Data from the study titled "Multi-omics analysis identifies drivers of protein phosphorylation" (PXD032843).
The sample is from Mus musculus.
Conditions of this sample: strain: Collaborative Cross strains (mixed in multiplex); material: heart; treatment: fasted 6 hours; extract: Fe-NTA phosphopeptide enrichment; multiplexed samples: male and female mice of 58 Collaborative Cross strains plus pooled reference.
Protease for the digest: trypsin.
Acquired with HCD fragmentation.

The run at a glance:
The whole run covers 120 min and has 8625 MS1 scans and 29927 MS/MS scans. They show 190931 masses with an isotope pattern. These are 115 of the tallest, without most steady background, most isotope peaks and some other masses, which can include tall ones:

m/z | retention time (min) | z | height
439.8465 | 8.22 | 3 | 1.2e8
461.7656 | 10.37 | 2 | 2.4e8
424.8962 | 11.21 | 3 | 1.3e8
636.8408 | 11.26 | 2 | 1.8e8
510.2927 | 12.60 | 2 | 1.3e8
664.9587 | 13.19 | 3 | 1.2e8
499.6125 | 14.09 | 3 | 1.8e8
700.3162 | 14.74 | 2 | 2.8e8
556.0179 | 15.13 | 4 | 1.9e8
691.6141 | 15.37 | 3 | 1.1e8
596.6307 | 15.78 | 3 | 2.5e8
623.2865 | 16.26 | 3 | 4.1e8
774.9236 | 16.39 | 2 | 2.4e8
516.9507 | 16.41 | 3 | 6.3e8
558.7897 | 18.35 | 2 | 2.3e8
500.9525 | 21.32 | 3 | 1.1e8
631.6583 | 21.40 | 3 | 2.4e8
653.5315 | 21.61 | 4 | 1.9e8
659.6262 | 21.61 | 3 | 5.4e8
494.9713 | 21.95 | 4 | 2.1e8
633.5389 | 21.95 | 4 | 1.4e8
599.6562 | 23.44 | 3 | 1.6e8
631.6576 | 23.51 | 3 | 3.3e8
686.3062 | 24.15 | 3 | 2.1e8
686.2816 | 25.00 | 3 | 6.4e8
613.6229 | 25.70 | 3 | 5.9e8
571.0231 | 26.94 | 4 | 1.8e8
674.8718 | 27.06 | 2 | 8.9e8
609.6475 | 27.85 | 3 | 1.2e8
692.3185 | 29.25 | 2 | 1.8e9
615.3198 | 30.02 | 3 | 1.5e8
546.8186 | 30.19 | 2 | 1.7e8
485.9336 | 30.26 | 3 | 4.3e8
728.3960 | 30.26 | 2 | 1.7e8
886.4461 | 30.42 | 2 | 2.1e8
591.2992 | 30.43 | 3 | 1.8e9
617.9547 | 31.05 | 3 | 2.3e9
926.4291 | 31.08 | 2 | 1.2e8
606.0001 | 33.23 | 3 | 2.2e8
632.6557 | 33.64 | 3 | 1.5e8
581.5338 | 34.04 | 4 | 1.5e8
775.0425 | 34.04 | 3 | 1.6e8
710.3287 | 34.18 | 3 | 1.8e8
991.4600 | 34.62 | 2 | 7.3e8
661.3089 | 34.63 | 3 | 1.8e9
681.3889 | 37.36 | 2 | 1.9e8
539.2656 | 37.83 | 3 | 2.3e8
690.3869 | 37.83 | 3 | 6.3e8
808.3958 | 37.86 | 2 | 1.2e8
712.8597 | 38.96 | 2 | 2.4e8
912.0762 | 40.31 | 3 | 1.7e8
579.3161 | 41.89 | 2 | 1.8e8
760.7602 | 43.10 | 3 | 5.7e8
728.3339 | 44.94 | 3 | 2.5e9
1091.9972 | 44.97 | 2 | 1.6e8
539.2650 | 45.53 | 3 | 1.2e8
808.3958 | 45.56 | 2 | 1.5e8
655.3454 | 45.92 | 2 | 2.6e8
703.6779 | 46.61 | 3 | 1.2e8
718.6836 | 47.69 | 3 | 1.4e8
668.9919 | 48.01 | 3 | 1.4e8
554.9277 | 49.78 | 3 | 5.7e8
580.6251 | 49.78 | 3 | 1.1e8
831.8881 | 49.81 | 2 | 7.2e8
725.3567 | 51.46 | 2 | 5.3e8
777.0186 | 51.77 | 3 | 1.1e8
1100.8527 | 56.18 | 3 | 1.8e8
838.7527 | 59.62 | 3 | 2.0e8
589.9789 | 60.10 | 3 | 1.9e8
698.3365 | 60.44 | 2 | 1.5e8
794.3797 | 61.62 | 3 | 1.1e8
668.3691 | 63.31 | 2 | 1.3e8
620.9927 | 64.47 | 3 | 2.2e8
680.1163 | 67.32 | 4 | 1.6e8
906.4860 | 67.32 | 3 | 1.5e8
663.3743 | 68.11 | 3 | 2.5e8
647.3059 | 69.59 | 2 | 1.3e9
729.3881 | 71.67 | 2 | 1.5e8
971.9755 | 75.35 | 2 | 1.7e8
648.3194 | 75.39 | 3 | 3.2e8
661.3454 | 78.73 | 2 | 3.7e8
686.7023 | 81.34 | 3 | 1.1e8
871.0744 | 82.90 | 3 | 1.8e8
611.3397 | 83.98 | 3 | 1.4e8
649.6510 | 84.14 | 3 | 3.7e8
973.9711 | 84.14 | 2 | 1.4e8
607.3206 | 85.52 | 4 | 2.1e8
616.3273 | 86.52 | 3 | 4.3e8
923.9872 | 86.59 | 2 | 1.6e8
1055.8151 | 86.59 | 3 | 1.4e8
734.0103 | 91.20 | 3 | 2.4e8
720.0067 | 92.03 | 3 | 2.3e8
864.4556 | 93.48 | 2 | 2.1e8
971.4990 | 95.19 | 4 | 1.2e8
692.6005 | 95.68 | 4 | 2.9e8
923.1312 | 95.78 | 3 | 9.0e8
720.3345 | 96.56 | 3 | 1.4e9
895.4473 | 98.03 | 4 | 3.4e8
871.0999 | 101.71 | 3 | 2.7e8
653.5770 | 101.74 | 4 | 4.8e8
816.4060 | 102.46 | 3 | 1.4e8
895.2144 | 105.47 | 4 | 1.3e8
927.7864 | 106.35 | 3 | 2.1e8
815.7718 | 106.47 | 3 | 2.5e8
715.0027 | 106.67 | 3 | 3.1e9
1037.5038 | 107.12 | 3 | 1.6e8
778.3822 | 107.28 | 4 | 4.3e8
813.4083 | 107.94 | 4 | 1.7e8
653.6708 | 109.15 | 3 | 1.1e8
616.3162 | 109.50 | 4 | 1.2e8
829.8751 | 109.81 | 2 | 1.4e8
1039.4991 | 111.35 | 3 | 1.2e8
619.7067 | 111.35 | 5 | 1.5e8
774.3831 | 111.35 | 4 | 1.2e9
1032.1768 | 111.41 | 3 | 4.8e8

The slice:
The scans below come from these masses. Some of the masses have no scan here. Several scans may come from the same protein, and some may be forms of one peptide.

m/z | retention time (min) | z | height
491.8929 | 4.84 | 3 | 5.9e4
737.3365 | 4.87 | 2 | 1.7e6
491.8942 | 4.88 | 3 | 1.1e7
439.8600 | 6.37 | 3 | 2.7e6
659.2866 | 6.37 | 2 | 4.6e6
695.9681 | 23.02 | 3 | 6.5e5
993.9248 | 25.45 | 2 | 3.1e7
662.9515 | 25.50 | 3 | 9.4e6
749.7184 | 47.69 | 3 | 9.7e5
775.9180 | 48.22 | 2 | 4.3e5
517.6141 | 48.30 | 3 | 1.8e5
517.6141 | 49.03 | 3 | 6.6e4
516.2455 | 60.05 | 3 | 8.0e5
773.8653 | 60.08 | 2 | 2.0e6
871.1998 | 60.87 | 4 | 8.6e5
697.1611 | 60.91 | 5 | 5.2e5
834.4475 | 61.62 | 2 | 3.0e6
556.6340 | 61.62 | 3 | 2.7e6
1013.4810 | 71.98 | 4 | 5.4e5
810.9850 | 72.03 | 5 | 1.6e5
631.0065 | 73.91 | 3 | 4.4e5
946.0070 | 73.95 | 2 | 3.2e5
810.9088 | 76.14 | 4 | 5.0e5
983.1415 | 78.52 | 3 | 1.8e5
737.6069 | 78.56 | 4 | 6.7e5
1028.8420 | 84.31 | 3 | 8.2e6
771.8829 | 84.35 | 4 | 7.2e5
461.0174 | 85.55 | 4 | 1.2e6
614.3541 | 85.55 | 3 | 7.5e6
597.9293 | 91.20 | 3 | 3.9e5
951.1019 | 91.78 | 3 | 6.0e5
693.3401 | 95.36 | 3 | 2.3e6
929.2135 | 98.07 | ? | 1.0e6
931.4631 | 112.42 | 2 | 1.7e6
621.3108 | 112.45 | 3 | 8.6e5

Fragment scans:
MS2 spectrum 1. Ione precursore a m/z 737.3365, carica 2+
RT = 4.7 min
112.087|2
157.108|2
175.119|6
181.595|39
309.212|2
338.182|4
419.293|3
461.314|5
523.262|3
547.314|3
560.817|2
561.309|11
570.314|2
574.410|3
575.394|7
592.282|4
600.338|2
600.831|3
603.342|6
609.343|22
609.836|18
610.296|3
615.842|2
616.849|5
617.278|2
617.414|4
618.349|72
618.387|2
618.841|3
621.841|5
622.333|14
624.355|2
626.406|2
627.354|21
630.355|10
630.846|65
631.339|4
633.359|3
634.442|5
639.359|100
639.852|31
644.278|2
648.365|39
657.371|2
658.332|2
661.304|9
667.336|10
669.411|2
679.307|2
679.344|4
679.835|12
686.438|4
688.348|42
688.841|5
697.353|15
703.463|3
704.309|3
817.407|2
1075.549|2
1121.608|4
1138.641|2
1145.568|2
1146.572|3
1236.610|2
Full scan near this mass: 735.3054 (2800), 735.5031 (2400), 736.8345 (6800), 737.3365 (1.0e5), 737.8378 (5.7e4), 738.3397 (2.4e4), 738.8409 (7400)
Likeliest peptide: (+304.21)-RRS(+79.97)S(+79.97)ANYR, strong, 90%
Ion assignments: precursor-H3PO4++ (688.348), y1 (175.119), b1 (461.314), b2 (617.414), y5-H3PO4 (592.282), b3-H3PO4 (686.438), y2 (338.182), y4 (523.262), y1-H2O (157.108), Imm-R-NH3 (112.087)

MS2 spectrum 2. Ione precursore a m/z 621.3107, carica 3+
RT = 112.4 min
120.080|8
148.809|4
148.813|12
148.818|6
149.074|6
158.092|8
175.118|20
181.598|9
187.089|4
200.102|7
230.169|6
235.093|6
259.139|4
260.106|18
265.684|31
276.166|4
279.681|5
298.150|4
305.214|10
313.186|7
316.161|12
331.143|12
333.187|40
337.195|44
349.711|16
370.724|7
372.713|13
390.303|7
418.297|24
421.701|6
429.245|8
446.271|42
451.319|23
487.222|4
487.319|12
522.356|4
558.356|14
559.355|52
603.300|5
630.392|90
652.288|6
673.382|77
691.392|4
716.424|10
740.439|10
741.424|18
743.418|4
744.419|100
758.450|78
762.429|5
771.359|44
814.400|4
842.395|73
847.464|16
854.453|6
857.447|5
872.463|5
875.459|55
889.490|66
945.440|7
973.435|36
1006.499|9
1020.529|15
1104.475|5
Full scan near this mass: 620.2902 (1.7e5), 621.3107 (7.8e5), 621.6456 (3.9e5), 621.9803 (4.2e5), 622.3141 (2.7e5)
Likeliest peptide: (+304.21)-IS(+79.97)ADAMMQALLGTR, very strong, 99%
Ion assignments: b5-H3PO4 (744.419), y6 (630.392), y7 (758.450), b4-H3PO4 (673.382), b5 (842.395), y8 (889.490), b6-H3PO4 (875.459), y5 (559.355), b4 (771.359), y4 (446.271), y3 (333.187), b6 (973.435), b1 (418.297), y1 (175.118), y7-NH3 (741.424), int. MQ (260.106), y9 (1020.529), b3-H3PO4 (558.356), y3-NH3 (316.161), b2-H3PO4 (487.319), int. MQA (331.143), whole tag (305.214), y7-H2O (740.439), b7-H3PO4 (1006.499), y4-NH3 (429.245), y1-NH3 (158.092), y7-H2O++ (370.724), int. QA (200.102), a6 (945.440), int. QAL (313.186), a1 (390.303), b7 (1104.475), y8-NH3 (872.463), a5 (814.400), y2-NH3 (259.139), y2 (276.166)

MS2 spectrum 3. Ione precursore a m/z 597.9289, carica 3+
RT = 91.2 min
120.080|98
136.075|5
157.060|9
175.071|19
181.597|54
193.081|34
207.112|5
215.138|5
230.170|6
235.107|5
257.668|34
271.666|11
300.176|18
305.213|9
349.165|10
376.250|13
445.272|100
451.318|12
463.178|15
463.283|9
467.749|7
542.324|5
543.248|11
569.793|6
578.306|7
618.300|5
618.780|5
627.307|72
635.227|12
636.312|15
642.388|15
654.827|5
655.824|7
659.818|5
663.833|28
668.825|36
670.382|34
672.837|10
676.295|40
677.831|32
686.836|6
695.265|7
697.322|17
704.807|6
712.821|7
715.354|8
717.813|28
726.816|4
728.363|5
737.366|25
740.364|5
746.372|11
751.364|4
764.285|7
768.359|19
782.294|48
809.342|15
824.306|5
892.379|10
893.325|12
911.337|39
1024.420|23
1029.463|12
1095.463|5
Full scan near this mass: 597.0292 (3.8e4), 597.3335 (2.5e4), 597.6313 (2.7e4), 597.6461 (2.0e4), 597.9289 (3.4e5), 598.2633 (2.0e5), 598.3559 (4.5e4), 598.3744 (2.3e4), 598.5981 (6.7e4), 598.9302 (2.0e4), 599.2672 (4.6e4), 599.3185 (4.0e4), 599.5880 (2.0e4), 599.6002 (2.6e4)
Likeliest peptide: (+304.21)-AS(+79.97)PGPSSGMMGGTDR, weak, 50%
Ion assignments: b2-H3PO4 (445.272), b4 (697.322), b1 (376.250), b2 (543.248), whole tag (305.213), y11 (1095.463), b3-H3PO4 (542.324)

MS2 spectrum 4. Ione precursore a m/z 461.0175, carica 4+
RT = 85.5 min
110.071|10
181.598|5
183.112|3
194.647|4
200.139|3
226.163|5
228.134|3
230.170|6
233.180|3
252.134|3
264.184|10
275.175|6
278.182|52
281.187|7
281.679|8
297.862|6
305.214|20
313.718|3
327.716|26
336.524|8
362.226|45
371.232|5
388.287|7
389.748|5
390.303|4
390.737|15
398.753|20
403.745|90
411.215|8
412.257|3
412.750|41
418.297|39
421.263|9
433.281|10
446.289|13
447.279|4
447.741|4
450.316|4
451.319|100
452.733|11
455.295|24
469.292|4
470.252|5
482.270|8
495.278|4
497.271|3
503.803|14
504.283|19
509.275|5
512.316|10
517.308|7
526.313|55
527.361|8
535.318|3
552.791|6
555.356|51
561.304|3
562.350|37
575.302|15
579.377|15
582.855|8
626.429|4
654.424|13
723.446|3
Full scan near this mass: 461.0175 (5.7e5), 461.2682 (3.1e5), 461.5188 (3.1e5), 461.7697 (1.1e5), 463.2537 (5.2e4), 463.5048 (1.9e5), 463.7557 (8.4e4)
Likeliest peptide: (+304.21)-LHVS(+79.97)TINLQK(+304.21), strong, 90%; (+304.21)-LHVST(+79.97)INLQK(+304.21), very weak, 10%
Ion assignments, assuming the first: y1 (451.319), b7-H3PO4++ (526.313), b2++ (278.182), b2 (555.356), b4-H3PO4++ (362.226), b5-H3PO4++ (412.750), b1 (418.297), y2-NH3 (562.350), b3++ (327.716), whole tag (305.214), y2 (579.377), b7++ (575.302), b3 (654.424), b5-H2O++ (452.733), Imm-H (110.071), y2-NH3++ (281.679), a2 (527.361), b4++ (411.215), b8-H3PO4++ (582.855), y1++ (226.163), b6-H2O++ (509.275), b6-H3PO4++ (469.292), a1 (390.303), a3 (626.429), int. IN (228.134), b4-H3PO4 (723.446), int. IN-CO (200.139)

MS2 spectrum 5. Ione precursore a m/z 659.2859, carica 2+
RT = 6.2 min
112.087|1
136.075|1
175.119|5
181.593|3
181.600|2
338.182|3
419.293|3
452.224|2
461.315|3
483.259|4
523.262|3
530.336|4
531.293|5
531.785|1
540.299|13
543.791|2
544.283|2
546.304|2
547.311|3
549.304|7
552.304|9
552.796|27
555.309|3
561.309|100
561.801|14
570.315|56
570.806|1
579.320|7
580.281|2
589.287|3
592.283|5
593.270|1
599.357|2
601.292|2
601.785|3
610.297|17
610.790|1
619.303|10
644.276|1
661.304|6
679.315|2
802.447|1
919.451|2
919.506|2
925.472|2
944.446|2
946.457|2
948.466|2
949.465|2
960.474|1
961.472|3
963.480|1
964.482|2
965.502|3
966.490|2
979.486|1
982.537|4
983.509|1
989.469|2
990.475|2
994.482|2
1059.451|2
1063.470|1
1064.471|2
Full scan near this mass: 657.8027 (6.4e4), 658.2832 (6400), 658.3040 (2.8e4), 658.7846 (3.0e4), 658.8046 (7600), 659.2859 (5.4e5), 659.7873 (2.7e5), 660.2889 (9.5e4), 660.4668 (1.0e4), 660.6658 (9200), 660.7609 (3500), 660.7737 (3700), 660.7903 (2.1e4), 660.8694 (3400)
Relative to scan 1, the neutral mass is about 156.10 Da lighter. Shared peaks include scan 1's b1, y1, y2 and y4.
Likeliest peptide: (+304.21)-RS(+79.97)S(+79.97)ANYR, strong, 90%
Ion assignments: precursor-H3PO4++ (610.297), y5-H3PO4 (592.283), y1 (175.119), b2-H3PO4 (530.336), b1 (461.315), y4 (523.262), y2 (338.182), y3 (452.224), Imm-R-NH3 (112.087), Imm-Y (136.075)

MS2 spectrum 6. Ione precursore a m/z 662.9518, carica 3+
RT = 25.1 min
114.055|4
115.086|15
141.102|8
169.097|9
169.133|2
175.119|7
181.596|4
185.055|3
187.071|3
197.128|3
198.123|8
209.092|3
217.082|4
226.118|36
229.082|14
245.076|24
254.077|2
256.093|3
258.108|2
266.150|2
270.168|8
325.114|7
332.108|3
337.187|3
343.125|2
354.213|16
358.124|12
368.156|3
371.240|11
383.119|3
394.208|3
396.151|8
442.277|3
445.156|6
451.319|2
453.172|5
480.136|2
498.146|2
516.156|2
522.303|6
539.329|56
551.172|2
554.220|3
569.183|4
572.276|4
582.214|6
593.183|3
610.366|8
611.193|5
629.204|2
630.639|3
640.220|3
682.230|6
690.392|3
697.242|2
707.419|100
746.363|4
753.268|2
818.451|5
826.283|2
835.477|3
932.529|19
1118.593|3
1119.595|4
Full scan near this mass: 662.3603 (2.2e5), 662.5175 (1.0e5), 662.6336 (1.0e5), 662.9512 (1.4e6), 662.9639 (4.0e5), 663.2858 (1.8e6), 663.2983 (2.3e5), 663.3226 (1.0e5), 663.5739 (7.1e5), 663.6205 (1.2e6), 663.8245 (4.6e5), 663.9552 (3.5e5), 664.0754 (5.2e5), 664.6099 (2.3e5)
Likeliest peptide: (+42.01)-ADESS(+79.97)DAAGEPQPAPAPVR, strong, 95%; (+42.01)-ADES(+79.97)SDAAGEPQPAPAPVR, very weak, 5%
Ion assignments, assuming the first: y7 (707.419), y5 (539.329), int. PQ (226.118), int. DE (245.076), y9 (932.529), y7++ (354.213), b2 (229.082), b3 (358.124), y3 (371.240), int. PA (169.097), int. PA-CO (141.102), y6 (610.366), y5++ (270.168), int. PQ-CO (198.123), y1 (175.119), b4 (445.156), y5-NH3 (522.303), y8-NH3 (818.451), int. ES (217.082), b1 (114.055), y7-NH3 (690.392), int. DA (187.071), y4 (442.277), int. DES (332.108), int. PAPA (337.187), y11 (1118.593), int. PQPA (394.208), int. PV (197.128), y8 (835.477), b6-H3PO4 (629.204), int. DAA (258.108), int. PAP (266.150), int. PV-CO (169.133)

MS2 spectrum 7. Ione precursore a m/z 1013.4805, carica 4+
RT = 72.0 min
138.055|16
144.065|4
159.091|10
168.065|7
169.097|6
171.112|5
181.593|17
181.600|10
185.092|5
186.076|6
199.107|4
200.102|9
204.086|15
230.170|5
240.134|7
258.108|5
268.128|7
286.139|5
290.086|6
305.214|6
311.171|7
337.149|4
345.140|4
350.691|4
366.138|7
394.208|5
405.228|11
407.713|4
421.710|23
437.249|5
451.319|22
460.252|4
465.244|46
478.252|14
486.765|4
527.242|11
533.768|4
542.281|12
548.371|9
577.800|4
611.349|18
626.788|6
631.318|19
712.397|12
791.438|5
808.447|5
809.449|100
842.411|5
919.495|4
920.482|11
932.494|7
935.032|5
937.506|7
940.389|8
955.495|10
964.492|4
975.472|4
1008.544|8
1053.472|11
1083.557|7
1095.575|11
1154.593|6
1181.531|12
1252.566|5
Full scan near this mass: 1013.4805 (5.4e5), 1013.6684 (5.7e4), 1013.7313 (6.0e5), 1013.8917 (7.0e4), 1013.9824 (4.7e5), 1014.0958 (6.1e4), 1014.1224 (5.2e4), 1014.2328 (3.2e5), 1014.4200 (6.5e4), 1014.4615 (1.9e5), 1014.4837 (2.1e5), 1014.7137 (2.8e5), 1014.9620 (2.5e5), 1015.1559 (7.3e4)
Likeliest peptide: (+304.21)-C(+57.02)PS(+79.97)PNLQAQESPAAATTTTSPTSSWSAQPTC(+57.02)K(+304.21), strong, 90%
Ion assignments: y4 (809.449), b1 (465.244), y1 (451.319), b3-H3PO4 (631.318), y2 (611.349), b7 (1181.531), y3 (712.397), y7 (1095.575), y4++ (405.228), b6 (1053.472), y5-NH3 (920.482), b6-H3PO4 (955.495), Imm-W (159.091), int. QA (200.102), b5 (940.389), y6 (1008.544), int. TSP-H2O (268.128), b7-H3PO4 (1083.557), y5 (937.506), int. PAAA (311.171), int. PAA (240.134), whole tag (305.214), b8-H3PO4 (1154.593), int. PA (169.097), int. SP (185.092), b8 (1252.566), a1 (437.249), y4-H2O (791.438), b5-H3PO4 (842.411), int. TSP (286.139), int. QE (258.108), int. PT-CO (171.112), int. QES (345.140), y5-H2O++ (460.252), int. PT (199.107), y5-H2O (919.495)

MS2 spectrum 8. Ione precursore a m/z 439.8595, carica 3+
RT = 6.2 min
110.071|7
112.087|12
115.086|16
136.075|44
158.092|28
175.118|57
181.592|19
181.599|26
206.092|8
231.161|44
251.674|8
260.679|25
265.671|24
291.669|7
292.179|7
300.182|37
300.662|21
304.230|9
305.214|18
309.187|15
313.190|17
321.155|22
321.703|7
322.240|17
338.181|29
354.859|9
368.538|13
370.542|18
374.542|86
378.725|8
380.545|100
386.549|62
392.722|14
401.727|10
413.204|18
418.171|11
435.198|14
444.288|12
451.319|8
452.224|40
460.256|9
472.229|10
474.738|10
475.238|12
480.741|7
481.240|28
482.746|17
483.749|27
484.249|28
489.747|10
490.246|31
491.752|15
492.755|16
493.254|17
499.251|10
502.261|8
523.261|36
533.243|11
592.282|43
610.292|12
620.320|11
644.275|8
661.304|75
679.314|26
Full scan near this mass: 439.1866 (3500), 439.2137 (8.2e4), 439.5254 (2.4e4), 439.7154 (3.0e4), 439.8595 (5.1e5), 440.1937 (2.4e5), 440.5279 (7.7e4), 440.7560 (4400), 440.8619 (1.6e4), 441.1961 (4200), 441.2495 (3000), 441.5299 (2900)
The same neutral mass as scan 5, in a different charge state and at about the same time. The peaks in common include that scan's y1, y2, y3 and y4.
Likeliest peptide: (+304.21)-RS(+79.97)S(+79.97)ANYR, very strong, 99%
Ion assignments: y1 (175.118), Imm-Y (136.075), b1++ (231.161), y5-H3PO4 (592.282), y3 (452.224), y4 (523.261), y2 (338.181), y1-NH3 (158.092), b2-H3PO4++ (265.671), y2-NH3 (321.155), whole tag (305.214), y3-NH3 (435.198), Imm-R-NH3 (112.087)

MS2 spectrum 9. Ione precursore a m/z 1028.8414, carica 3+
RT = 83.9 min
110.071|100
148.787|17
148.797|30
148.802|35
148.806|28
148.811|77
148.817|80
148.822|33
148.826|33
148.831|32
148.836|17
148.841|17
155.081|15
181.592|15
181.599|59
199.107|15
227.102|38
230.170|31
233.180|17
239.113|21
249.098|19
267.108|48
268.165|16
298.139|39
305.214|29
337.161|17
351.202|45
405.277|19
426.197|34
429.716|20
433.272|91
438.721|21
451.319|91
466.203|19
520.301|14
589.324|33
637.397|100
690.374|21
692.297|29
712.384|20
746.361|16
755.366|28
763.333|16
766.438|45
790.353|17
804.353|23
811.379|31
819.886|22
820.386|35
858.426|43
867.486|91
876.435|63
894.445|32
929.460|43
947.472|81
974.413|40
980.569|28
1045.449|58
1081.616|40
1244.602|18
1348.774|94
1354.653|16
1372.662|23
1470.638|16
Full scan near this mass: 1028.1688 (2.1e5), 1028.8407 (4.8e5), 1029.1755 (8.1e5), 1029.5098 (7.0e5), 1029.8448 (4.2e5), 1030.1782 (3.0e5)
Likeliest peptide: (+304.21)-QSS(+79.97)TADAPEAQHEPGITITEWK(+304.21), moderate, 75%; (+304.21)-QSST(+79.97)ADAPEAQHEPGITITEWK(+304.21), very weak, 20%
Ion assignments, assuming the first: y2 (637.397), Imm-H (110.071), y9 (1348.774), y1 (451.319), b1 (433.272), y4 (867.486), b7-H3PO4 (947.472), b6-H3PO4 (876.435), b7 (1045.449), int. HE (267.108), y3 (766.438), b6 (974.413), y6 (1081.616), int. APE (298.139), int. PE (227.102), b13-H3PO4++ 13C (820.386), int. PEAQ (426.197), b3-H3PO4 (589.324), int. PEAQHE (692.297), whole tag (305.214), y5 (980.569), b12-H3PO4++ (755.366), b11-H3PO4 (1372.662), b12++ (804.353), b13-H3PO4++ (819.886), int. HE-CO (239.113), b4-H3PO4 (690.374), int. HE-H2O (249.098), int. EAQH (466.203), a1 (405.277), b10-H3PO4 (1244.602), int. AQH (337.161), int. PGI (268.165), b11 (1470.638), int. PG (155.081), int. PE-CO (199.107), b2 (520.301)

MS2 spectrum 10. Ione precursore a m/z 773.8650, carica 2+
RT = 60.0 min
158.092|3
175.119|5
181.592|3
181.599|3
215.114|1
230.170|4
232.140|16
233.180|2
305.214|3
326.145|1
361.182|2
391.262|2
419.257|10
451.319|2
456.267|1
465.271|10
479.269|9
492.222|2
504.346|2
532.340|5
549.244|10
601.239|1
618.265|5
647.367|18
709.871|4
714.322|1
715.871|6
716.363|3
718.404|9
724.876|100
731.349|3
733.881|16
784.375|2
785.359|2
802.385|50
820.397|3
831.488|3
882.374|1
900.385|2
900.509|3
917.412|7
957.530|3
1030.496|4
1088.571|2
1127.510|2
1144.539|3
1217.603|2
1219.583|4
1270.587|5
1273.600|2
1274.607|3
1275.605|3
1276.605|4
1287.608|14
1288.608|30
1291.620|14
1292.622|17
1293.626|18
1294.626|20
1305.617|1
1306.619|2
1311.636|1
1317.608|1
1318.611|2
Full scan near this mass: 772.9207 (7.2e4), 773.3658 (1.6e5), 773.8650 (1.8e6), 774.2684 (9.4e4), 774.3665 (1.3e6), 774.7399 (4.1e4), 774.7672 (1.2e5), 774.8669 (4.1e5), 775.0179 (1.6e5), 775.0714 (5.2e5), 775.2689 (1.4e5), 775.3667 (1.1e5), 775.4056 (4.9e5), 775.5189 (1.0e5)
Likeliest peptide: (+304.21)-NIDALS(+79.97)GMEGR, very strong, 99%
Ion assignments: precursor-H3PO4++ (724.876), y8-H3PO4 (802.385), b3 (647.367), y2 (232.140), b1 (419.257), y5 (549.244), b4 (718.404), y9-H3PO4 (917.412), y1 (175.119), b2 (532.340), y6-H3PO4 (618.265), y10-H3PO4 (1030.496), whole tag (305.214), y7-H3PO4 (731.349), b6-H3PO4 (900.509), b7-H3PO4 (957.530), y1-NH3 (158.092), b5 (831.488), b9-H3PO4 (1217.603), a2 (504.346), a1 (391.262), b8-H3PO4 (1088.571), y3 (361.182), y4 (492.222), y2-NH3 (215.114)

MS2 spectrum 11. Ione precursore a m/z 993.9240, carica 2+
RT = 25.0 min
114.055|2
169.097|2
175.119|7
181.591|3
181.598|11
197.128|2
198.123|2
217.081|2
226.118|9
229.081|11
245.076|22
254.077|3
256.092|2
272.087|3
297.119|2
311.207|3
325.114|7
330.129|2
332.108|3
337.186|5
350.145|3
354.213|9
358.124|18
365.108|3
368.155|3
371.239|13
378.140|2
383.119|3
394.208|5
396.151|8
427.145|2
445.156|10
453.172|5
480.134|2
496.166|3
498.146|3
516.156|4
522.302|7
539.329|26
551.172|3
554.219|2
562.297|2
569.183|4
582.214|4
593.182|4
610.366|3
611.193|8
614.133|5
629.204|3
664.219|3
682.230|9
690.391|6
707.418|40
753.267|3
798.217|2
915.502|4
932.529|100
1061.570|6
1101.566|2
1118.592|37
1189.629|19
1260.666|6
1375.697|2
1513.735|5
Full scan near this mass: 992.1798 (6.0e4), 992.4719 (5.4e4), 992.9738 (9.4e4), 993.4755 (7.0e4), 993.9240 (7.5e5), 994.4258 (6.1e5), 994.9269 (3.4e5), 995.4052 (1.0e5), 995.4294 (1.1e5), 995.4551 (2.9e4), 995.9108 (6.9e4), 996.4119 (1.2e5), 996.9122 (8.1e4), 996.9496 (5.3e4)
The same neutral mass as scan 6, at another charge and at about the same time. The peaks in common include that scan's b4, y1, y3, y5, y6, y7, y9 and y11.
Likeliest peptide: (+42.01)-ADESS(+79.97)DAAGEPQPAPAPVR, strong, 90%; (+42.01)-ADES(+79.97)SDAAGEPQPAPAPVR, very weak, 5%
Ion assignments, assuming the first: y9 (932.529), y7 (707.418), y11 (1118.592), y5 (539.329), int. DE (245.076), y12 (1189.629), b3 (358.124), y3 (371.239), b2 (229.081), b4 (445.156), y3-NH3 (354.213), int. PQ (226.118), y5-NH3 (522.302), y1 (175.119), y10 (1061.570), y7-NH3 (690.391), y13 (1260.666), int. PAPA (337.186), int. PQPA (394.208), y9-NH3 (915.502), b6-H3PO4 (629.204), int. DES (332.108), y6 (610.366), int. ES (217.081), b1 (114.055), int. PQPAPA (562.297), int. PA (169.097), b4-H2O (427.145), a3 (330.129), int. PV (197.128), b7 (798.217), y14 (1375.697), y11-NH3 (1101.566), int. PQ-CO (198.123)

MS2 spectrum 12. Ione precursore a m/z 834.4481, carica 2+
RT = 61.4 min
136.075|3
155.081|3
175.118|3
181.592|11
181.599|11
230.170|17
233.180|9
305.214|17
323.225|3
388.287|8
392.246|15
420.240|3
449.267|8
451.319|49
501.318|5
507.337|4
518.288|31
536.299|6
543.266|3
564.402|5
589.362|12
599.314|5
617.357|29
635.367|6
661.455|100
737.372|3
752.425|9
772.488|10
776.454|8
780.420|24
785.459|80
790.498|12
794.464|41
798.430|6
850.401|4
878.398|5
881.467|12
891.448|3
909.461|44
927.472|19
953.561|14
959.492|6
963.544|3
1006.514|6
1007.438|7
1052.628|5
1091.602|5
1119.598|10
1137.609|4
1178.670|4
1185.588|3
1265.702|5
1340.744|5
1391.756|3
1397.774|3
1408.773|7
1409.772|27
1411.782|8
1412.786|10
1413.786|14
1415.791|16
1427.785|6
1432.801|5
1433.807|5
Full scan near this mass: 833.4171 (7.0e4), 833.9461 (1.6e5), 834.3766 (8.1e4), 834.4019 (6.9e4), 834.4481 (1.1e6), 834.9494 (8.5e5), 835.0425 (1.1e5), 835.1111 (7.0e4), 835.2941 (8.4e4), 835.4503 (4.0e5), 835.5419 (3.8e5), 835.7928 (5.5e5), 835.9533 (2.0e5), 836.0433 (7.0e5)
Likeliest peptide: (+304.21)-SGS(+79.97)VYEPLK(+304.21), very strong, 99%
Ion assignments: y3 (661.455), precursor-H3PO4++ (785.459), y1 (451.319), b6-H3PO4 (909.461), b3-H3PO4 (518.288), b4-H3PO4 (617.357), b5-H3PO4 (780.420), whole tag (305.214), b1 (392.246), y5 (953.561), y4 (790.498), y4-H2O (772.488), b8-H3PO4 (1119.598), b2 (449.267), b6 (1007.438), b7-H3PO4 (1006.514), y6 (1052.628), y2 (564.402), b5 (878.398), y8-H3PO4 (1178.670), a5 (850.401), Imm-Y (136.075)

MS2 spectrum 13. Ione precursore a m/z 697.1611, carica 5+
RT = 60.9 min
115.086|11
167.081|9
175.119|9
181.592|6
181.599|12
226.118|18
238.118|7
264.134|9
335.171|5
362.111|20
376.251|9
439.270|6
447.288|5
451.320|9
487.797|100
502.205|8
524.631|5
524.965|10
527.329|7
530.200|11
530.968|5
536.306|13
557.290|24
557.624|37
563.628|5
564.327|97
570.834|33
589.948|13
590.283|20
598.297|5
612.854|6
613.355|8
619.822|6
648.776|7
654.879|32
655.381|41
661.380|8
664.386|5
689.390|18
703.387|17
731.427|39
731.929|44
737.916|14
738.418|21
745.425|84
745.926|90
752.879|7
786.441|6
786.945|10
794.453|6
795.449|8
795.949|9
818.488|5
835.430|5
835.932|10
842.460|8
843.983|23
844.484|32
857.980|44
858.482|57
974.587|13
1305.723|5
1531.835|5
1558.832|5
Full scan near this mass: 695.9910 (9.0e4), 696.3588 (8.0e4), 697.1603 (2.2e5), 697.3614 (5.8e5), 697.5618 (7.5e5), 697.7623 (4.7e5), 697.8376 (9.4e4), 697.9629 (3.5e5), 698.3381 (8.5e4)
Likeliest peptide: (+304.21)-AATATRPPGPPPAPQPPS(+79.97)PAPS(+79.97)PPPRPALAR, strong, 90%
Ion assignments: y9++ (487.797), b9++ (564.327), b13++ 13C (745.926), b13++ (745.425), b15++ 13C (858.482), b15++ (857.980), y13-H3PO4++ 13C (655.381), y11-H3PO4++ (570.834), y13-H3PO4++ (654.879), int. PPS(+79.97) (362.111), y16+++ 13C (590.283), y9 (974.587), y16+++ (589.948), int. PPS(+79.97)PA (530.200), b1 (376.251), y1 (175.119), b10++ 13C (613.355), b11++ (661.380), y5 (527.329), y11++ (619.822), y8++ (439.270), b10++ (612.854), b2 (447.288), y16-H3PO4++ (835.430)

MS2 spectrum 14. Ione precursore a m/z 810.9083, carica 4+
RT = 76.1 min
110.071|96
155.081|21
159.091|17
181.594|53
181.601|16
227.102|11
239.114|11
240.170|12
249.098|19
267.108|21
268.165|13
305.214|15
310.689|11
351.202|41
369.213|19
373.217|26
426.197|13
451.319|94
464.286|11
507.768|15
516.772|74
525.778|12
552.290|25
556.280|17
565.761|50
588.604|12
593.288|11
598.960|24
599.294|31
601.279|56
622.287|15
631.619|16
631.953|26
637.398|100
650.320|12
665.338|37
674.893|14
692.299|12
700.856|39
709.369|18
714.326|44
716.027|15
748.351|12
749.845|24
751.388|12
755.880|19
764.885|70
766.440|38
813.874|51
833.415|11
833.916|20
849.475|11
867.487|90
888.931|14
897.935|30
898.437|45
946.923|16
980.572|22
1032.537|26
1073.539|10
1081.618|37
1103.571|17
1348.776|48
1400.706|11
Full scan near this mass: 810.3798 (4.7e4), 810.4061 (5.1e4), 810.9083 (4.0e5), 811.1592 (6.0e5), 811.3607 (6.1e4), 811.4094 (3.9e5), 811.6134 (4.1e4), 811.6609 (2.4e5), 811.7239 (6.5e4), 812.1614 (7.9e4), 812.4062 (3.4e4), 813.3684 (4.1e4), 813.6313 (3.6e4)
Likeliest peptide: (+304.21)-RQSS(+79.97)TADAPEAQHEPGITITEWK(+304.21), moderate, 70%; (+304.21)-RQS(+79.97)STADAPEAQHEPGITITEWK(+304.21), very weak, 25%
Ion assignments, assuming the first: y2 (637.398), Imm-H (110.071), y1 (451.319), y4 (867.487), b7-H3PO4++ (516.772), b12-H3PO4++ (764.885), b8++ (601.279), b12++ (813.874), b7++ (565.761), y9 (1348.776), b14-H3PO4++ 13C (898.437), b10++ (714.326), b11-H3PO4++ (700.856), y3 (766.440), b10-H3PO4++ (665.338), y6 (1081.618), b14-H3PO4++ (897.935), b14+++ 13C (631.953), b7-H3PO4 (1032.537), b4-H3PO4++ (373.217), b8-H3PO4++ (552.290), b11++ (749.845), y5 (980.572), int. PG (155.081), int. HE (267.108), b13-H3PO4++ 13C (833.916), int. HE-H2O (249.098), int. PGIT (369.213), b8-H3PO4 (1103.571), Imm-W (159.091), b14++ (946.923), b14+++ (631.619), whole tag (305.214), y9++ (674.893), int. PEAQ (426.197), int. PGI (268.165), int. PEAQHE (692.299), b13+++ (588.604), b11-H3PO4 (1400.706), y2-NH3++ (310.689), int. PE (227.102), int. HE-CO (239.114), b13-H3PO4++ (833.415), y4-H2O (849.475)

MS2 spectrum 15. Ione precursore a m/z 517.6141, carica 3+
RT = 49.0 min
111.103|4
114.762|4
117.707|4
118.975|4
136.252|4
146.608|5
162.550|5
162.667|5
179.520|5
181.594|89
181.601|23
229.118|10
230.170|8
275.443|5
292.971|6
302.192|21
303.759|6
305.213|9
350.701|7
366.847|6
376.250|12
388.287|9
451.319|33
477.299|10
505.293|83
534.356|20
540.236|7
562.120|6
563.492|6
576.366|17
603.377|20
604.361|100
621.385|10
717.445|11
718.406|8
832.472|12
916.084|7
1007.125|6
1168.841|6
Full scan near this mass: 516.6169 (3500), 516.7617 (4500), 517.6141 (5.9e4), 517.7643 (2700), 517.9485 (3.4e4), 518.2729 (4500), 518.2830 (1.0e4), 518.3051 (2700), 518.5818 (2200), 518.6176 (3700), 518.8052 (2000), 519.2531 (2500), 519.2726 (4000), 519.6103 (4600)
Likeliest peptide: (+304.21)-AEVLDST(+79.97)K(+304.21), strong, 85%; (+304.21)-AEVLDS(+79.97)TK(+304.21), very weak, 15%
Ion assignments, assuming the first: b3 (604.361), b2 (505.293), y1 (451.319), y2-H3PO4 (534.356), a3 (576.366), b1 (376.250), b5 (832.472), b4 (717.445), y3-H3PO4 (621.385), int. EV (229.118), a2 (477.299), whole tag (305.213)

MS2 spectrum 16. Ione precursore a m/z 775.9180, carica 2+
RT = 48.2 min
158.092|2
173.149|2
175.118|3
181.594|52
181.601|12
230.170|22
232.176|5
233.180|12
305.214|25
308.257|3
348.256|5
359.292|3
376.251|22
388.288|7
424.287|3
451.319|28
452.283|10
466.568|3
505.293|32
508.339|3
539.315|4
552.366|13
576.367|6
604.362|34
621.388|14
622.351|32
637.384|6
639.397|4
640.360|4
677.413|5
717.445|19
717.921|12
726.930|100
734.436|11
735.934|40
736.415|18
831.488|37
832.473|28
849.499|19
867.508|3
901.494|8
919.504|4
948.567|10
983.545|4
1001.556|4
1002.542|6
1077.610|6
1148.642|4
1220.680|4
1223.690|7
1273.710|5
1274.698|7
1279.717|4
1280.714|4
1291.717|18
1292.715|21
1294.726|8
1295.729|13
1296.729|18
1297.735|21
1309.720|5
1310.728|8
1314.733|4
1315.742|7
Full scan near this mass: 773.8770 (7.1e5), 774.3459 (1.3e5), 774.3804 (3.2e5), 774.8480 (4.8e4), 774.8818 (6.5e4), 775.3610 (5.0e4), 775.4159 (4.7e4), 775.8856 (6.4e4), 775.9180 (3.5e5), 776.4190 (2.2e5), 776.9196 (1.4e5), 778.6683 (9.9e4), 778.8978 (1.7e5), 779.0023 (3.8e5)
Same neutral mass as scan 15, in a different charge state. A modification may sit on another residue here, which would move the fragments between the two sites. Shared peaks include scan 15's b1, b2, b3, b4, b5 and y1.
Likeliest peptide: (+304.21)-AEVLDS(+79.97)TK(+304.21), strong, 95%
Ion assignments: precursor-H3PO4++ (726.930), b3 (604.362), b2 (505.293), b5 (832.473), y1 (451.319), whole tag (305.214), b1 (376.251), b4 (717.445), y5-H3PO4 (849.499), y4-H3PO4 (736.415), y3-H3PO4 (621.388), y2 (552.366), y6-H3PO4 (948.567), b6-H3PO4 (901.494), a3 (576.367), b7-H3PO4 (1002.542), y7-H3PO4 (1077.610), a1 (348.256)

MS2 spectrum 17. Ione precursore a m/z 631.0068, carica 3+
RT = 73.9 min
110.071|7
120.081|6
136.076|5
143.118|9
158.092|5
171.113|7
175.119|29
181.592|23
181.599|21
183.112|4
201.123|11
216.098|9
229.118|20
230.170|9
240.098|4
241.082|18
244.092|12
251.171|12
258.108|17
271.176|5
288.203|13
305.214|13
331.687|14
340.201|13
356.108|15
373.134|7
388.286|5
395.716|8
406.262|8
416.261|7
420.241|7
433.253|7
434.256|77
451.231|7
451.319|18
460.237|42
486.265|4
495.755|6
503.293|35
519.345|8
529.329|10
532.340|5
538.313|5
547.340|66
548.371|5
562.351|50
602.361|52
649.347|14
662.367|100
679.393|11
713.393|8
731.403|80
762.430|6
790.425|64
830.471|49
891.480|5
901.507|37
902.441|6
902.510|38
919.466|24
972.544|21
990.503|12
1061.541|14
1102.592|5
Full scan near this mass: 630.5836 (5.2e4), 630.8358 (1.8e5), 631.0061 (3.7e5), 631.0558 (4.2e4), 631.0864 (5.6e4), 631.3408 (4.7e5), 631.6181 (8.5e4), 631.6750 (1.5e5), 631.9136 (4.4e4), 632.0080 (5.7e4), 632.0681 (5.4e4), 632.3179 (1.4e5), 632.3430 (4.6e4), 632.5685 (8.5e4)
Likeliest peptide: (+304.21)-EIDQEAAVEVSQLR, very strong, 99%
Ion assignments: b3 (662.367), y6 (731.403), b1 (434.256), b2 (547.340), b4 (790.425), y5 (602.361), y7 (830.471), y8 13C (902.510), y8 (901.507), y4 (503.293), y1 (175.119), b5 (919.466), y9 (972.544), int. ID (229.118), int. QE (258.108), b7 (1061.541), whole tag (305.214), y2 (288.203), int. DQ (244.092), b6 (990.503), int. ID-CO (201.123), b2-H2O (529.329), int. SQ (216.098), int. AV-CO (143.118), a1 (406.262), a2 (519.345), y6-H2O (713.393), int. DQE (373.134), y3 (416.261), int. AV (171.113), a4 (762.430), b5-NH3 (902.441), y2-NH3 (271.176), y1-NH3 (158.092), y4-NH3 (486.265), int. QE-H2O (240.098)

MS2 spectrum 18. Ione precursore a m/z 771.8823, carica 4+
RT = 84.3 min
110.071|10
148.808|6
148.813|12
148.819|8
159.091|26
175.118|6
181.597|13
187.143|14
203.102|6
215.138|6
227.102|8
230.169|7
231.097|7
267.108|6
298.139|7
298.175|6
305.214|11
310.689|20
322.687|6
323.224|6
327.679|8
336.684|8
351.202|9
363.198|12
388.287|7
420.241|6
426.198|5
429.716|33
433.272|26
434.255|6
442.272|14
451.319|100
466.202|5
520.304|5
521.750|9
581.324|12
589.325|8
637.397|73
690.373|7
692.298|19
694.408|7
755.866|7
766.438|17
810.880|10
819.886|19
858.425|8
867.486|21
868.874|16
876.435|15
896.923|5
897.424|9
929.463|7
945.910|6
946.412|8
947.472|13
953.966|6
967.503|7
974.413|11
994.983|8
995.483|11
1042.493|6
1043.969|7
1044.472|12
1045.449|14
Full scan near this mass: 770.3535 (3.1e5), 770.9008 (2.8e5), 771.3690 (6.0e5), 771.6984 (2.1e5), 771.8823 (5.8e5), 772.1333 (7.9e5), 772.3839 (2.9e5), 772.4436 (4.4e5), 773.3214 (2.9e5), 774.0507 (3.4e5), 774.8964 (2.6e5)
Likeliest peptide: (+304.21)-QSS(+79.97)TADAPEAQHEPGITITEWK(+304.21), moderate, 75%; (+304.21)-QSST(+79.97)ADAPEAQHEPGITITEWK(+304.21), very weak, 15%
Ion assignments, assuming the first: y1 (451.319), y2 (637.397), b1 (433.272), Imm-W (159.091), y4 (867.486), y2-NH3++ (310.689), b13-H3PO4++ (819.886), int. PEAQHE (692.298), y3 (766.438), b13++ (868.874), b6-H3PO4 (876.435), b7 (1045.449), int. IT-CO (187.143), b7-H3PO4 (947.472), b17-NH3++ (1044.472), b6 (974.413), whole tag (305.214), Imm-H (110.071), b15-H3PO4++ 13C (897.424), int. PE (227.102), a6 (946.412), b3-H3PO4 (589.325), b4-H3PO4 (690.373), b17-H2O++ (1043.969), int. TE (231.097), int. APE (298.139), int. IT (215.138), int. HE (267.108), int. TE-CO (203.102), b15++ (945.910), int. PEAQ (426.198), b15-H3PO4++ (896.923), b2 (520.304), int. EAQH (466.202)

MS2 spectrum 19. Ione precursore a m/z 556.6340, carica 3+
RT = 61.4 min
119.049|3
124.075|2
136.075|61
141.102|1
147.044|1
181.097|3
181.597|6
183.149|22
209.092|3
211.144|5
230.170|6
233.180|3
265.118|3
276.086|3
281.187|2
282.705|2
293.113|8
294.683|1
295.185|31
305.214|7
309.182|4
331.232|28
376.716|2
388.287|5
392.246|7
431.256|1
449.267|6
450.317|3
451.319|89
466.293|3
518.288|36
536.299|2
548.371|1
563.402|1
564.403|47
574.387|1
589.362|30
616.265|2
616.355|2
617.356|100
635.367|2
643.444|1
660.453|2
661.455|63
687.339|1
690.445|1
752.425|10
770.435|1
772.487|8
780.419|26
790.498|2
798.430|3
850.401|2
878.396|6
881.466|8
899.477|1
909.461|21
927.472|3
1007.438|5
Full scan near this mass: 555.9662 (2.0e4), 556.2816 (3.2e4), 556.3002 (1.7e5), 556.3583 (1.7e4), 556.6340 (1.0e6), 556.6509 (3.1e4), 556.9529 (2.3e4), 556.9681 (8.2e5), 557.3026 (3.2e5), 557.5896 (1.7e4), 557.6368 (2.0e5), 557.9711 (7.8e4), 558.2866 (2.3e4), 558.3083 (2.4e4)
The same neutral mass as scan 12, at another charge and at about the same time. Shared peaks include that scan's b1, b2, b5, b6, y1, y2, y3 and y4.
Likeliest peptide: (+304.21)-SGS(+79.97)VYEPLK(+304.21), very strong, 99%
Ion assignments: b4-H3PO4 (617.356), y1 (451.319), y3 (661.455), Imm-Y (136.075), y2 (564.403), b3-H3PO4 (518.288), y3++ (331.232), b5-H3PO4 (780.419), int. PL-CO (183.149), b6-H3PO4 (909.461), int. YE (293.113), y4-H2O (772.487), whole tag (305.214), b1 (392.246), b2 (449.267), b5 (878.396), b6 (1007.438), int. PL (211.144), int. YE-CO (265.118), y2++ (282.705), a5 (850.401), y4 (790.498), b3 (616.265), b2-H2O (431.256), y3-H2O (643.444)

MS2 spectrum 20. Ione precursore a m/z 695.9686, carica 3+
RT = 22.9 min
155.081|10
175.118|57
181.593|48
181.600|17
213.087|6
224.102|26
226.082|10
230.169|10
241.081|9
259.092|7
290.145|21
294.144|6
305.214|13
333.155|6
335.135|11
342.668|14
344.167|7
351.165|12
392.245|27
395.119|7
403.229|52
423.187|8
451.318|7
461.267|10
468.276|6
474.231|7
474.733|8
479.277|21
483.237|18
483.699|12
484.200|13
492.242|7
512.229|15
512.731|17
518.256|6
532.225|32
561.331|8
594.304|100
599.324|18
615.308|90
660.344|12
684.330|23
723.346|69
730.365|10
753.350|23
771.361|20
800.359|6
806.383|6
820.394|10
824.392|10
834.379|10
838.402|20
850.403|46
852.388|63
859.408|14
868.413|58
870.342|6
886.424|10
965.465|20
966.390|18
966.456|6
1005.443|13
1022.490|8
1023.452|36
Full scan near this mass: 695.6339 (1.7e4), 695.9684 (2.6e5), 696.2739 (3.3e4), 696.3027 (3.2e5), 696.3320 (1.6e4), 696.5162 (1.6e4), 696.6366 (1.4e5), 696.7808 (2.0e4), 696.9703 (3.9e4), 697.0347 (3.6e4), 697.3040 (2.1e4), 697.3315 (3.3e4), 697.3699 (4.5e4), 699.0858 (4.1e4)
Likeliest peptide: (+304.21)-SSDEENGPPSS(+79.97)PDLDR, very strong, 98%
Ion assignments: b3 (594.304), y5 (615.308), b4 (723.346), b5 (852.388), y8-H3PO4 (868.413), y1 (175.118), y3 (403.229), b7 (1023.452), y9++ (532.225), b1 (392.245), y6-H3PO4 (684.330), b2 (479.277), y2 (290.145), y7-H3PO4 (771.361), y9-H3PO4 (965.465), y9-H3PO4++ (483.237), y8 (966.390), y6-H3PO4++ (342.668), b7-H2O (1005.443), y8++ 13C (484.200), whole tag (305.214), y8++ (483.699), b5-H2O (834.379), int. GP (155.081), b2-H2O (461.267), a5 (824.392), int. EE-H2O (241.081), y10-H3PO4 (1022.490), int. EE (259.092), int. PD (213.087), y4 (518.256)

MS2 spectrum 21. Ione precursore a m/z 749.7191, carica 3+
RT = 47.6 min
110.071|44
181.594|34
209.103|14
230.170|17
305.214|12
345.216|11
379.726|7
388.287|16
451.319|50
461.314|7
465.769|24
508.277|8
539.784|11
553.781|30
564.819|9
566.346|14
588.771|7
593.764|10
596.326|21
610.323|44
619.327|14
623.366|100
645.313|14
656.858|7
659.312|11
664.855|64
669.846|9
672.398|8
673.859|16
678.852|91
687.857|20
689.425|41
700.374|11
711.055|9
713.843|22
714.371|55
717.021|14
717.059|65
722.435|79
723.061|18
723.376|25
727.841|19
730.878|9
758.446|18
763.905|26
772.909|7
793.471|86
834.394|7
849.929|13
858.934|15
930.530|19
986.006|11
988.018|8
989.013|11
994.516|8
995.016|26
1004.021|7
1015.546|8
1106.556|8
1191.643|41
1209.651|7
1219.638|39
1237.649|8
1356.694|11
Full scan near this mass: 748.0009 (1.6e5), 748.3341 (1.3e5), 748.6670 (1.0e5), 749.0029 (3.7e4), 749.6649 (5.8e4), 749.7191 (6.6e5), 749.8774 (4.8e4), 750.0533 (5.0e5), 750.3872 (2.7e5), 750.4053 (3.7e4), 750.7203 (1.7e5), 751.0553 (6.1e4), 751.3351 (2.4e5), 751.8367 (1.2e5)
Likeliest peptide: (+304.21)-RLDS(+79.97)STC(+57.02)LHAVGDK(+304.21), strong, 90%; (+304.21)-RLDSS(+79.97)TC(+57.02)LHAVGDK(+304.21), very weak, 5%
Ion assignments, assuming the first: y3 (623.366), b9-H3PO4++ (678.852), y5 (793.471), y4 (722.435), precursor-H3PO4+++ (717.059), b10-H3PO4++ (714.371), y1 (451.319), Imm-H (110.071), b8-H3PO4++ (610.323), b3 (689.425), b8-H3PO4 (1219.638), b7-H3PO4++ (553.781), b11-H3PO4++ (763.905), y6++ (465.769), y10-NH3++ (687.857), y6 (930.530), b9++ (727.841), b4-H3PO4 (758.446), int. HA (209.103), y2 (566.346), b13-H3PO4++ (849.929), whole tag (305.214), b8++ (659.312), b3++ (345.216), b9-H3PO4 (1356.694), b7-H2O++ (593.764), y11-H3PO4++ (730.878), b7-H3PO4 (1106.556), b3-NH3 (672.398), b4-H3PO4++ (379.726), b1 (461.314)

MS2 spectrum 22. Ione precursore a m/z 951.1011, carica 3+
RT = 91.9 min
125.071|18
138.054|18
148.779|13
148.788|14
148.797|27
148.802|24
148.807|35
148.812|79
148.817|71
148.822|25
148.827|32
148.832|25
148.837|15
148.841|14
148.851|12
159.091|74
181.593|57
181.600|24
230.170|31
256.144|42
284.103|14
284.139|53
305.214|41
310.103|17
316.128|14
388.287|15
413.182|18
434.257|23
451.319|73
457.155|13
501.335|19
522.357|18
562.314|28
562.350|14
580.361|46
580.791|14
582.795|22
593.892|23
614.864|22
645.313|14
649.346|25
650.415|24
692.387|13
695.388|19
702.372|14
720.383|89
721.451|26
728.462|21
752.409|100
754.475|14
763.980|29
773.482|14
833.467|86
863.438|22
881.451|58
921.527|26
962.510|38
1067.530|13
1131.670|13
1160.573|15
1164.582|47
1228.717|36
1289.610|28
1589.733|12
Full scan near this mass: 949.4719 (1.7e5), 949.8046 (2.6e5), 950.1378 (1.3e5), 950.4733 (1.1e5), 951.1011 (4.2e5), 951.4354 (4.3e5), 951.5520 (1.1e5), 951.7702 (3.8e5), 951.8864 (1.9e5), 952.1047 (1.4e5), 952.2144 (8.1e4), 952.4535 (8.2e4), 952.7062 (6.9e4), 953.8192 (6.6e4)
Likeliest peptide: (+304.21)-EQSALES(+79.97)EEWNPWEGDEK(+304.21), very strong, 99%
Ion assignments: y4 (752.409), b4 (720.383), b5 (833.467), Imm-W (159.091), y1 (451.319), y5 (881.451), int. PW (284.139), y7 (1164.582), y2 (580.361), int. PW-CO (256.144), whole tag (305.214), b6 (962.510), b2 (562.314), b9-H3PO4 (1289.610), b3 (649.346), b1 (434.257), y5-H2O (863.438), y7++ (582.795), y3 (695.388), int. PWE (413.182), b8-H3PO4 (1160.573), b4-H2O (702.372), int. EW (316.128), y2-H2O (562.350), a4 (692.387), y6 (1067.530), b11-H3PO4 (1589.733)

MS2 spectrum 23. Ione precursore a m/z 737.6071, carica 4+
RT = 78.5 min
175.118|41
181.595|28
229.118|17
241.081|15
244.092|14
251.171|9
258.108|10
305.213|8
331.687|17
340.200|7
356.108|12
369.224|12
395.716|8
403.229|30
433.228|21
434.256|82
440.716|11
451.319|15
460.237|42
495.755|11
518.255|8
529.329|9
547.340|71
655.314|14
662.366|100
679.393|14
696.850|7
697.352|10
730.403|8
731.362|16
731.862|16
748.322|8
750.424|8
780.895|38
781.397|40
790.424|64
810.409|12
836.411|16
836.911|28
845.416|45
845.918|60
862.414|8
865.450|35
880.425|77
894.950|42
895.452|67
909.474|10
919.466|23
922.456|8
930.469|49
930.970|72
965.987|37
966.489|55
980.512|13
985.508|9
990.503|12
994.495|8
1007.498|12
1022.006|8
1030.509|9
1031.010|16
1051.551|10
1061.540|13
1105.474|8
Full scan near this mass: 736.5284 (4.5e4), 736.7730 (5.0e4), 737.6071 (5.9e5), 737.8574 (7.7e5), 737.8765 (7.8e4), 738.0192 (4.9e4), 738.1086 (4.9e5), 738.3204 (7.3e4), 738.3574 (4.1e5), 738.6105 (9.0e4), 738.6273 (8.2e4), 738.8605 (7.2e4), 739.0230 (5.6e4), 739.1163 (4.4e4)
Against scan 17, this peptide measures about 1056.40 Da heavier. Shared peaks include scan 17's b1, b2, b3, b4, b5, b6, b7 and y1.
Likeliest peptide: (+304.21)-EIDQEAAVEVS(+79.97)QLRDPQHDLDR, very strong, 99%
Ion assignments: b3 (662.366), b1 (434.256), y7 (880.425), y16-H3PO4++ 13C (930.970), b2 (547.340), y15-H3PO4++ 13C (895.452), b4 (790.424), y14-H3PO4++ 13C (845.918), y17-H3PO4++ 13C (966.489), y16-H3PO4++ (930.469), y14-H3PO4++ (845.416), y15-H3PO4++ (894.950), y1 (175.118), y13-H3PO4++ 13C (781.397), y13-H3PO4++ (780.895), y17-H3PO4++ (965.987), y3 (403.229), b5 (919.466), int. ID (229.118), y18-H3PO4++ 13C (1031.010), y12-H3PO4++ 13C (731.862), y12-H3PO4++ (731.362), int. DQ (244.092), y5 (655.314), b7 (1061.540), b6 (990.503), y7++ (440.716), y11++ 13C (697.352), int. QE (258.108), y18-H3PO4++ (1030.509), b2-H2O (529.329), b15-H3PO4++ (985.508), whole tag (305.213), y4 (518.255), y7-H2O (862.414), y11++ (696.850)

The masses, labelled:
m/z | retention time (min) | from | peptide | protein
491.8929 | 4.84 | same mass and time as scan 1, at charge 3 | (+304.21)-RRS(+79.97)S(+79.97)ANYR | Tnni3
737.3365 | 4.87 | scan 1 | (+304.21)-RRS(+79.97)S(+79.97)ANYR | Tnni3
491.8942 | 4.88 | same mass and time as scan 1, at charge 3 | (+304.21)-RRS(+79.97)S(+79.97)ANYR | Tnni3
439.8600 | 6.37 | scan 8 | (+304.21)-RS(+79.97)S(+79.97)ANYR | Tnni3
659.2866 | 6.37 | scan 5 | (+304.21)-RS(+79.97)S(+79.97)ANYR | Tnni3
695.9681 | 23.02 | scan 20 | (+304.21)-SSDEENGPPSS(+79.97)PDLDR | Akt1s1
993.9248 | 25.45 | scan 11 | (+42.01)-ADESS(+79.97)DAAGEPQPAPAPVR (site uncertain) | Tnni3
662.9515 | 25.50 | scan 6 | (+42.01)-ADESS(+79.97)DAAGEPQPAPAPVR (site uncertain) | Tnni3
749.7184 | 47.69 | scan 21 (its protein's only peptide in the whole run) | (+304.21)-RLDS(+79.97)STC(+57.02)LHAVGDK(+304.21) (site uncertain) | Gfpt2 (rests on one peptide)
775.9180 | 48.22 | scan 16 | (+304.21)-AEVLDS(+79.97)TK(+304.21) | Uqcrfs1
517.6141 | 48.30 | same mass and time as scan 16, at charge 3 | (+304.21)-AEVLDS(+79.97)TK(+304.21) | Uqcrfs1
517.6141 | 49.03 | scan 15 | (+304.21)-AEVLDST(+79.97)K(+304.21) (site uncertain) | Uqcrfs1
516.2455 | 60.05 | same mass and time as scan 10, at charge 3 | (+304.21)-NIDALS(+79.97)GMEGR | Tnni3
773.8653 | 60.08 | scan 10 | (+304.21)-NIDALS(+79.97)GMEGR | Tnni3
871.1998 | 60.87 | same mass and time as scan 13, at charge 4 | (+304.21)-AATATRPPGPPPAPQPPS(+79.97)PAPS(+79.97)PPPRPALAR | Akt1s1
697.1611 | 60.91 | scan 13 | (+304.21)-AATATRPPGPPPAPQPPS(+79.97)PAPS(+79.97)PPPRPALAR | Akt1s1
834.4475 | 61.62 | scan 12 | (+304.21)-SGS(+79.97)VYEPLK(+304.21) | Phkb
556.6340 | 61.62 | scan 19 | (+304.21)-SGS(+79.97)VYEPLK(+304.21) | Phkb
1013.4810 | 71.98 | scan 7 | (+304.21)-C(+57.02)PS(+79.97)PNLQAQESPAAATTTTSPTSSWSAQPTC(+57.02)K(+304.21) | Inpp5j
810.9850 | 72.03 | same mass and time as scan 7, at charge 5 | (+304.21)-C(+57.02)PS(+79.97)PNLQAQESPAAATTTTSPTSSWSAQPTC(+57.02)K(+304.21) | Inpp5j
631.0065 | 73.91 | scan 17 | (+304.21)-EIDQEAAVEVSQLR | Uqcrfs1
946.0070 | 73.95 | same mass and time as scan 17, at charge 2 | (+304.21)-EIDQEAAVEVSQLR | Uqcrfs1
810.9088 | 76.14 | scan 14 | (+304.21)-RQSS(+79.97)TADAPEAQHEPGITITEWK(+304.21) (site uncertain) | Phkb
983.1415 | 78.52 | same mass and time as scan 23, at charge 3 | (+304.21)-EIDQEAAVEVS(+79.97)QLRDPQHDLDR | Uqcrfs1
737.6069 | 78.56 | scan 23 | (+304.21)-EIDQEAAVEVS(+79.97)QLRDPQHDLDR | Uqcrfs1
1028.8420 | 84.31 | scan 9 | (+304.21)-QSS(+79.97)TADAPEAQHEPGITITEWK(+304.21) (site uncertain) | Phkb
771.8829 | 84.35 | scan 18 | (+304.21)-QSS(+79.97)TADAPEAQHEPGITITEWK(+304.21) (site uncertain) | Phkb
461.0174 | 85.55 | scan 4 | (+304.21)-LHVS(+79.97)TINLQK(+304.21) (site uncertain) | Mtor
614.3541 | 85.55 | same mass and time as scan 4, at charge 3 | (+304.21)-LHVS(+79.97)TINLQK(+304.21) (site uncertain) | Mtor
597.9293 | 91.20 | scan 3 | (+304.21)-AS(+79.97)PGPSSGMMGGTDR (only a guess) | Inpp5j, if the peptide is right
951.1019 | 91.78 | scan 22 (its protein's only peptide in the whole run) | (+304.21)-EQSALES(+79.97)EEWNPWEGDEK(+304.21) | Rxylt1 (rests on one peptide)
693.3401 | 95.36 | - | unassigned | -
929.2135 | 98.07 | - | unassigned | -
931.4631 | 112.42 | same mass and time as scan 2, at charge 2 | (+304.21)-IS(+79.97)ADAMMQALLGTR | Tnni3
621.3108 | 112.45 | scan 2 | (+304.21)-IS(+79.97)ADAMMQALLGTR | Tnni3

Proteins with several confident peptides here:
- Scans 1, 2, 5, 6, 8, 10 and 11: 5 peptides of Troponin I, cardiac muscle (Tnni3, P48787). These scans cover residues 2-28, 150-163 and 195-205 of its 211 residues.
- Scans 9, 12, 14, 18 and 19: 3 peptides of Phosphorylase b kinase regulatory subunit beta (Phkb, Q7TSH2). These scans cover residues 17-25 and 690-712 of its 1085 residues.
- Scans 13 and 20: 2 peptides of Proline-rich AKT1 substrate 1 (Akt1s1, Q9D1F4). These scans cover residues 71-101 and 203-218 of its 257 residues.
- Scans 15, 16, 17 and 23: 3 peptides of Cytochrome b-c1 complex subunit Rieske, mitochondrial (Uqcrfs1, Q9CR68). These scans cover residues 94-101 and 183-204 of its 274 residues.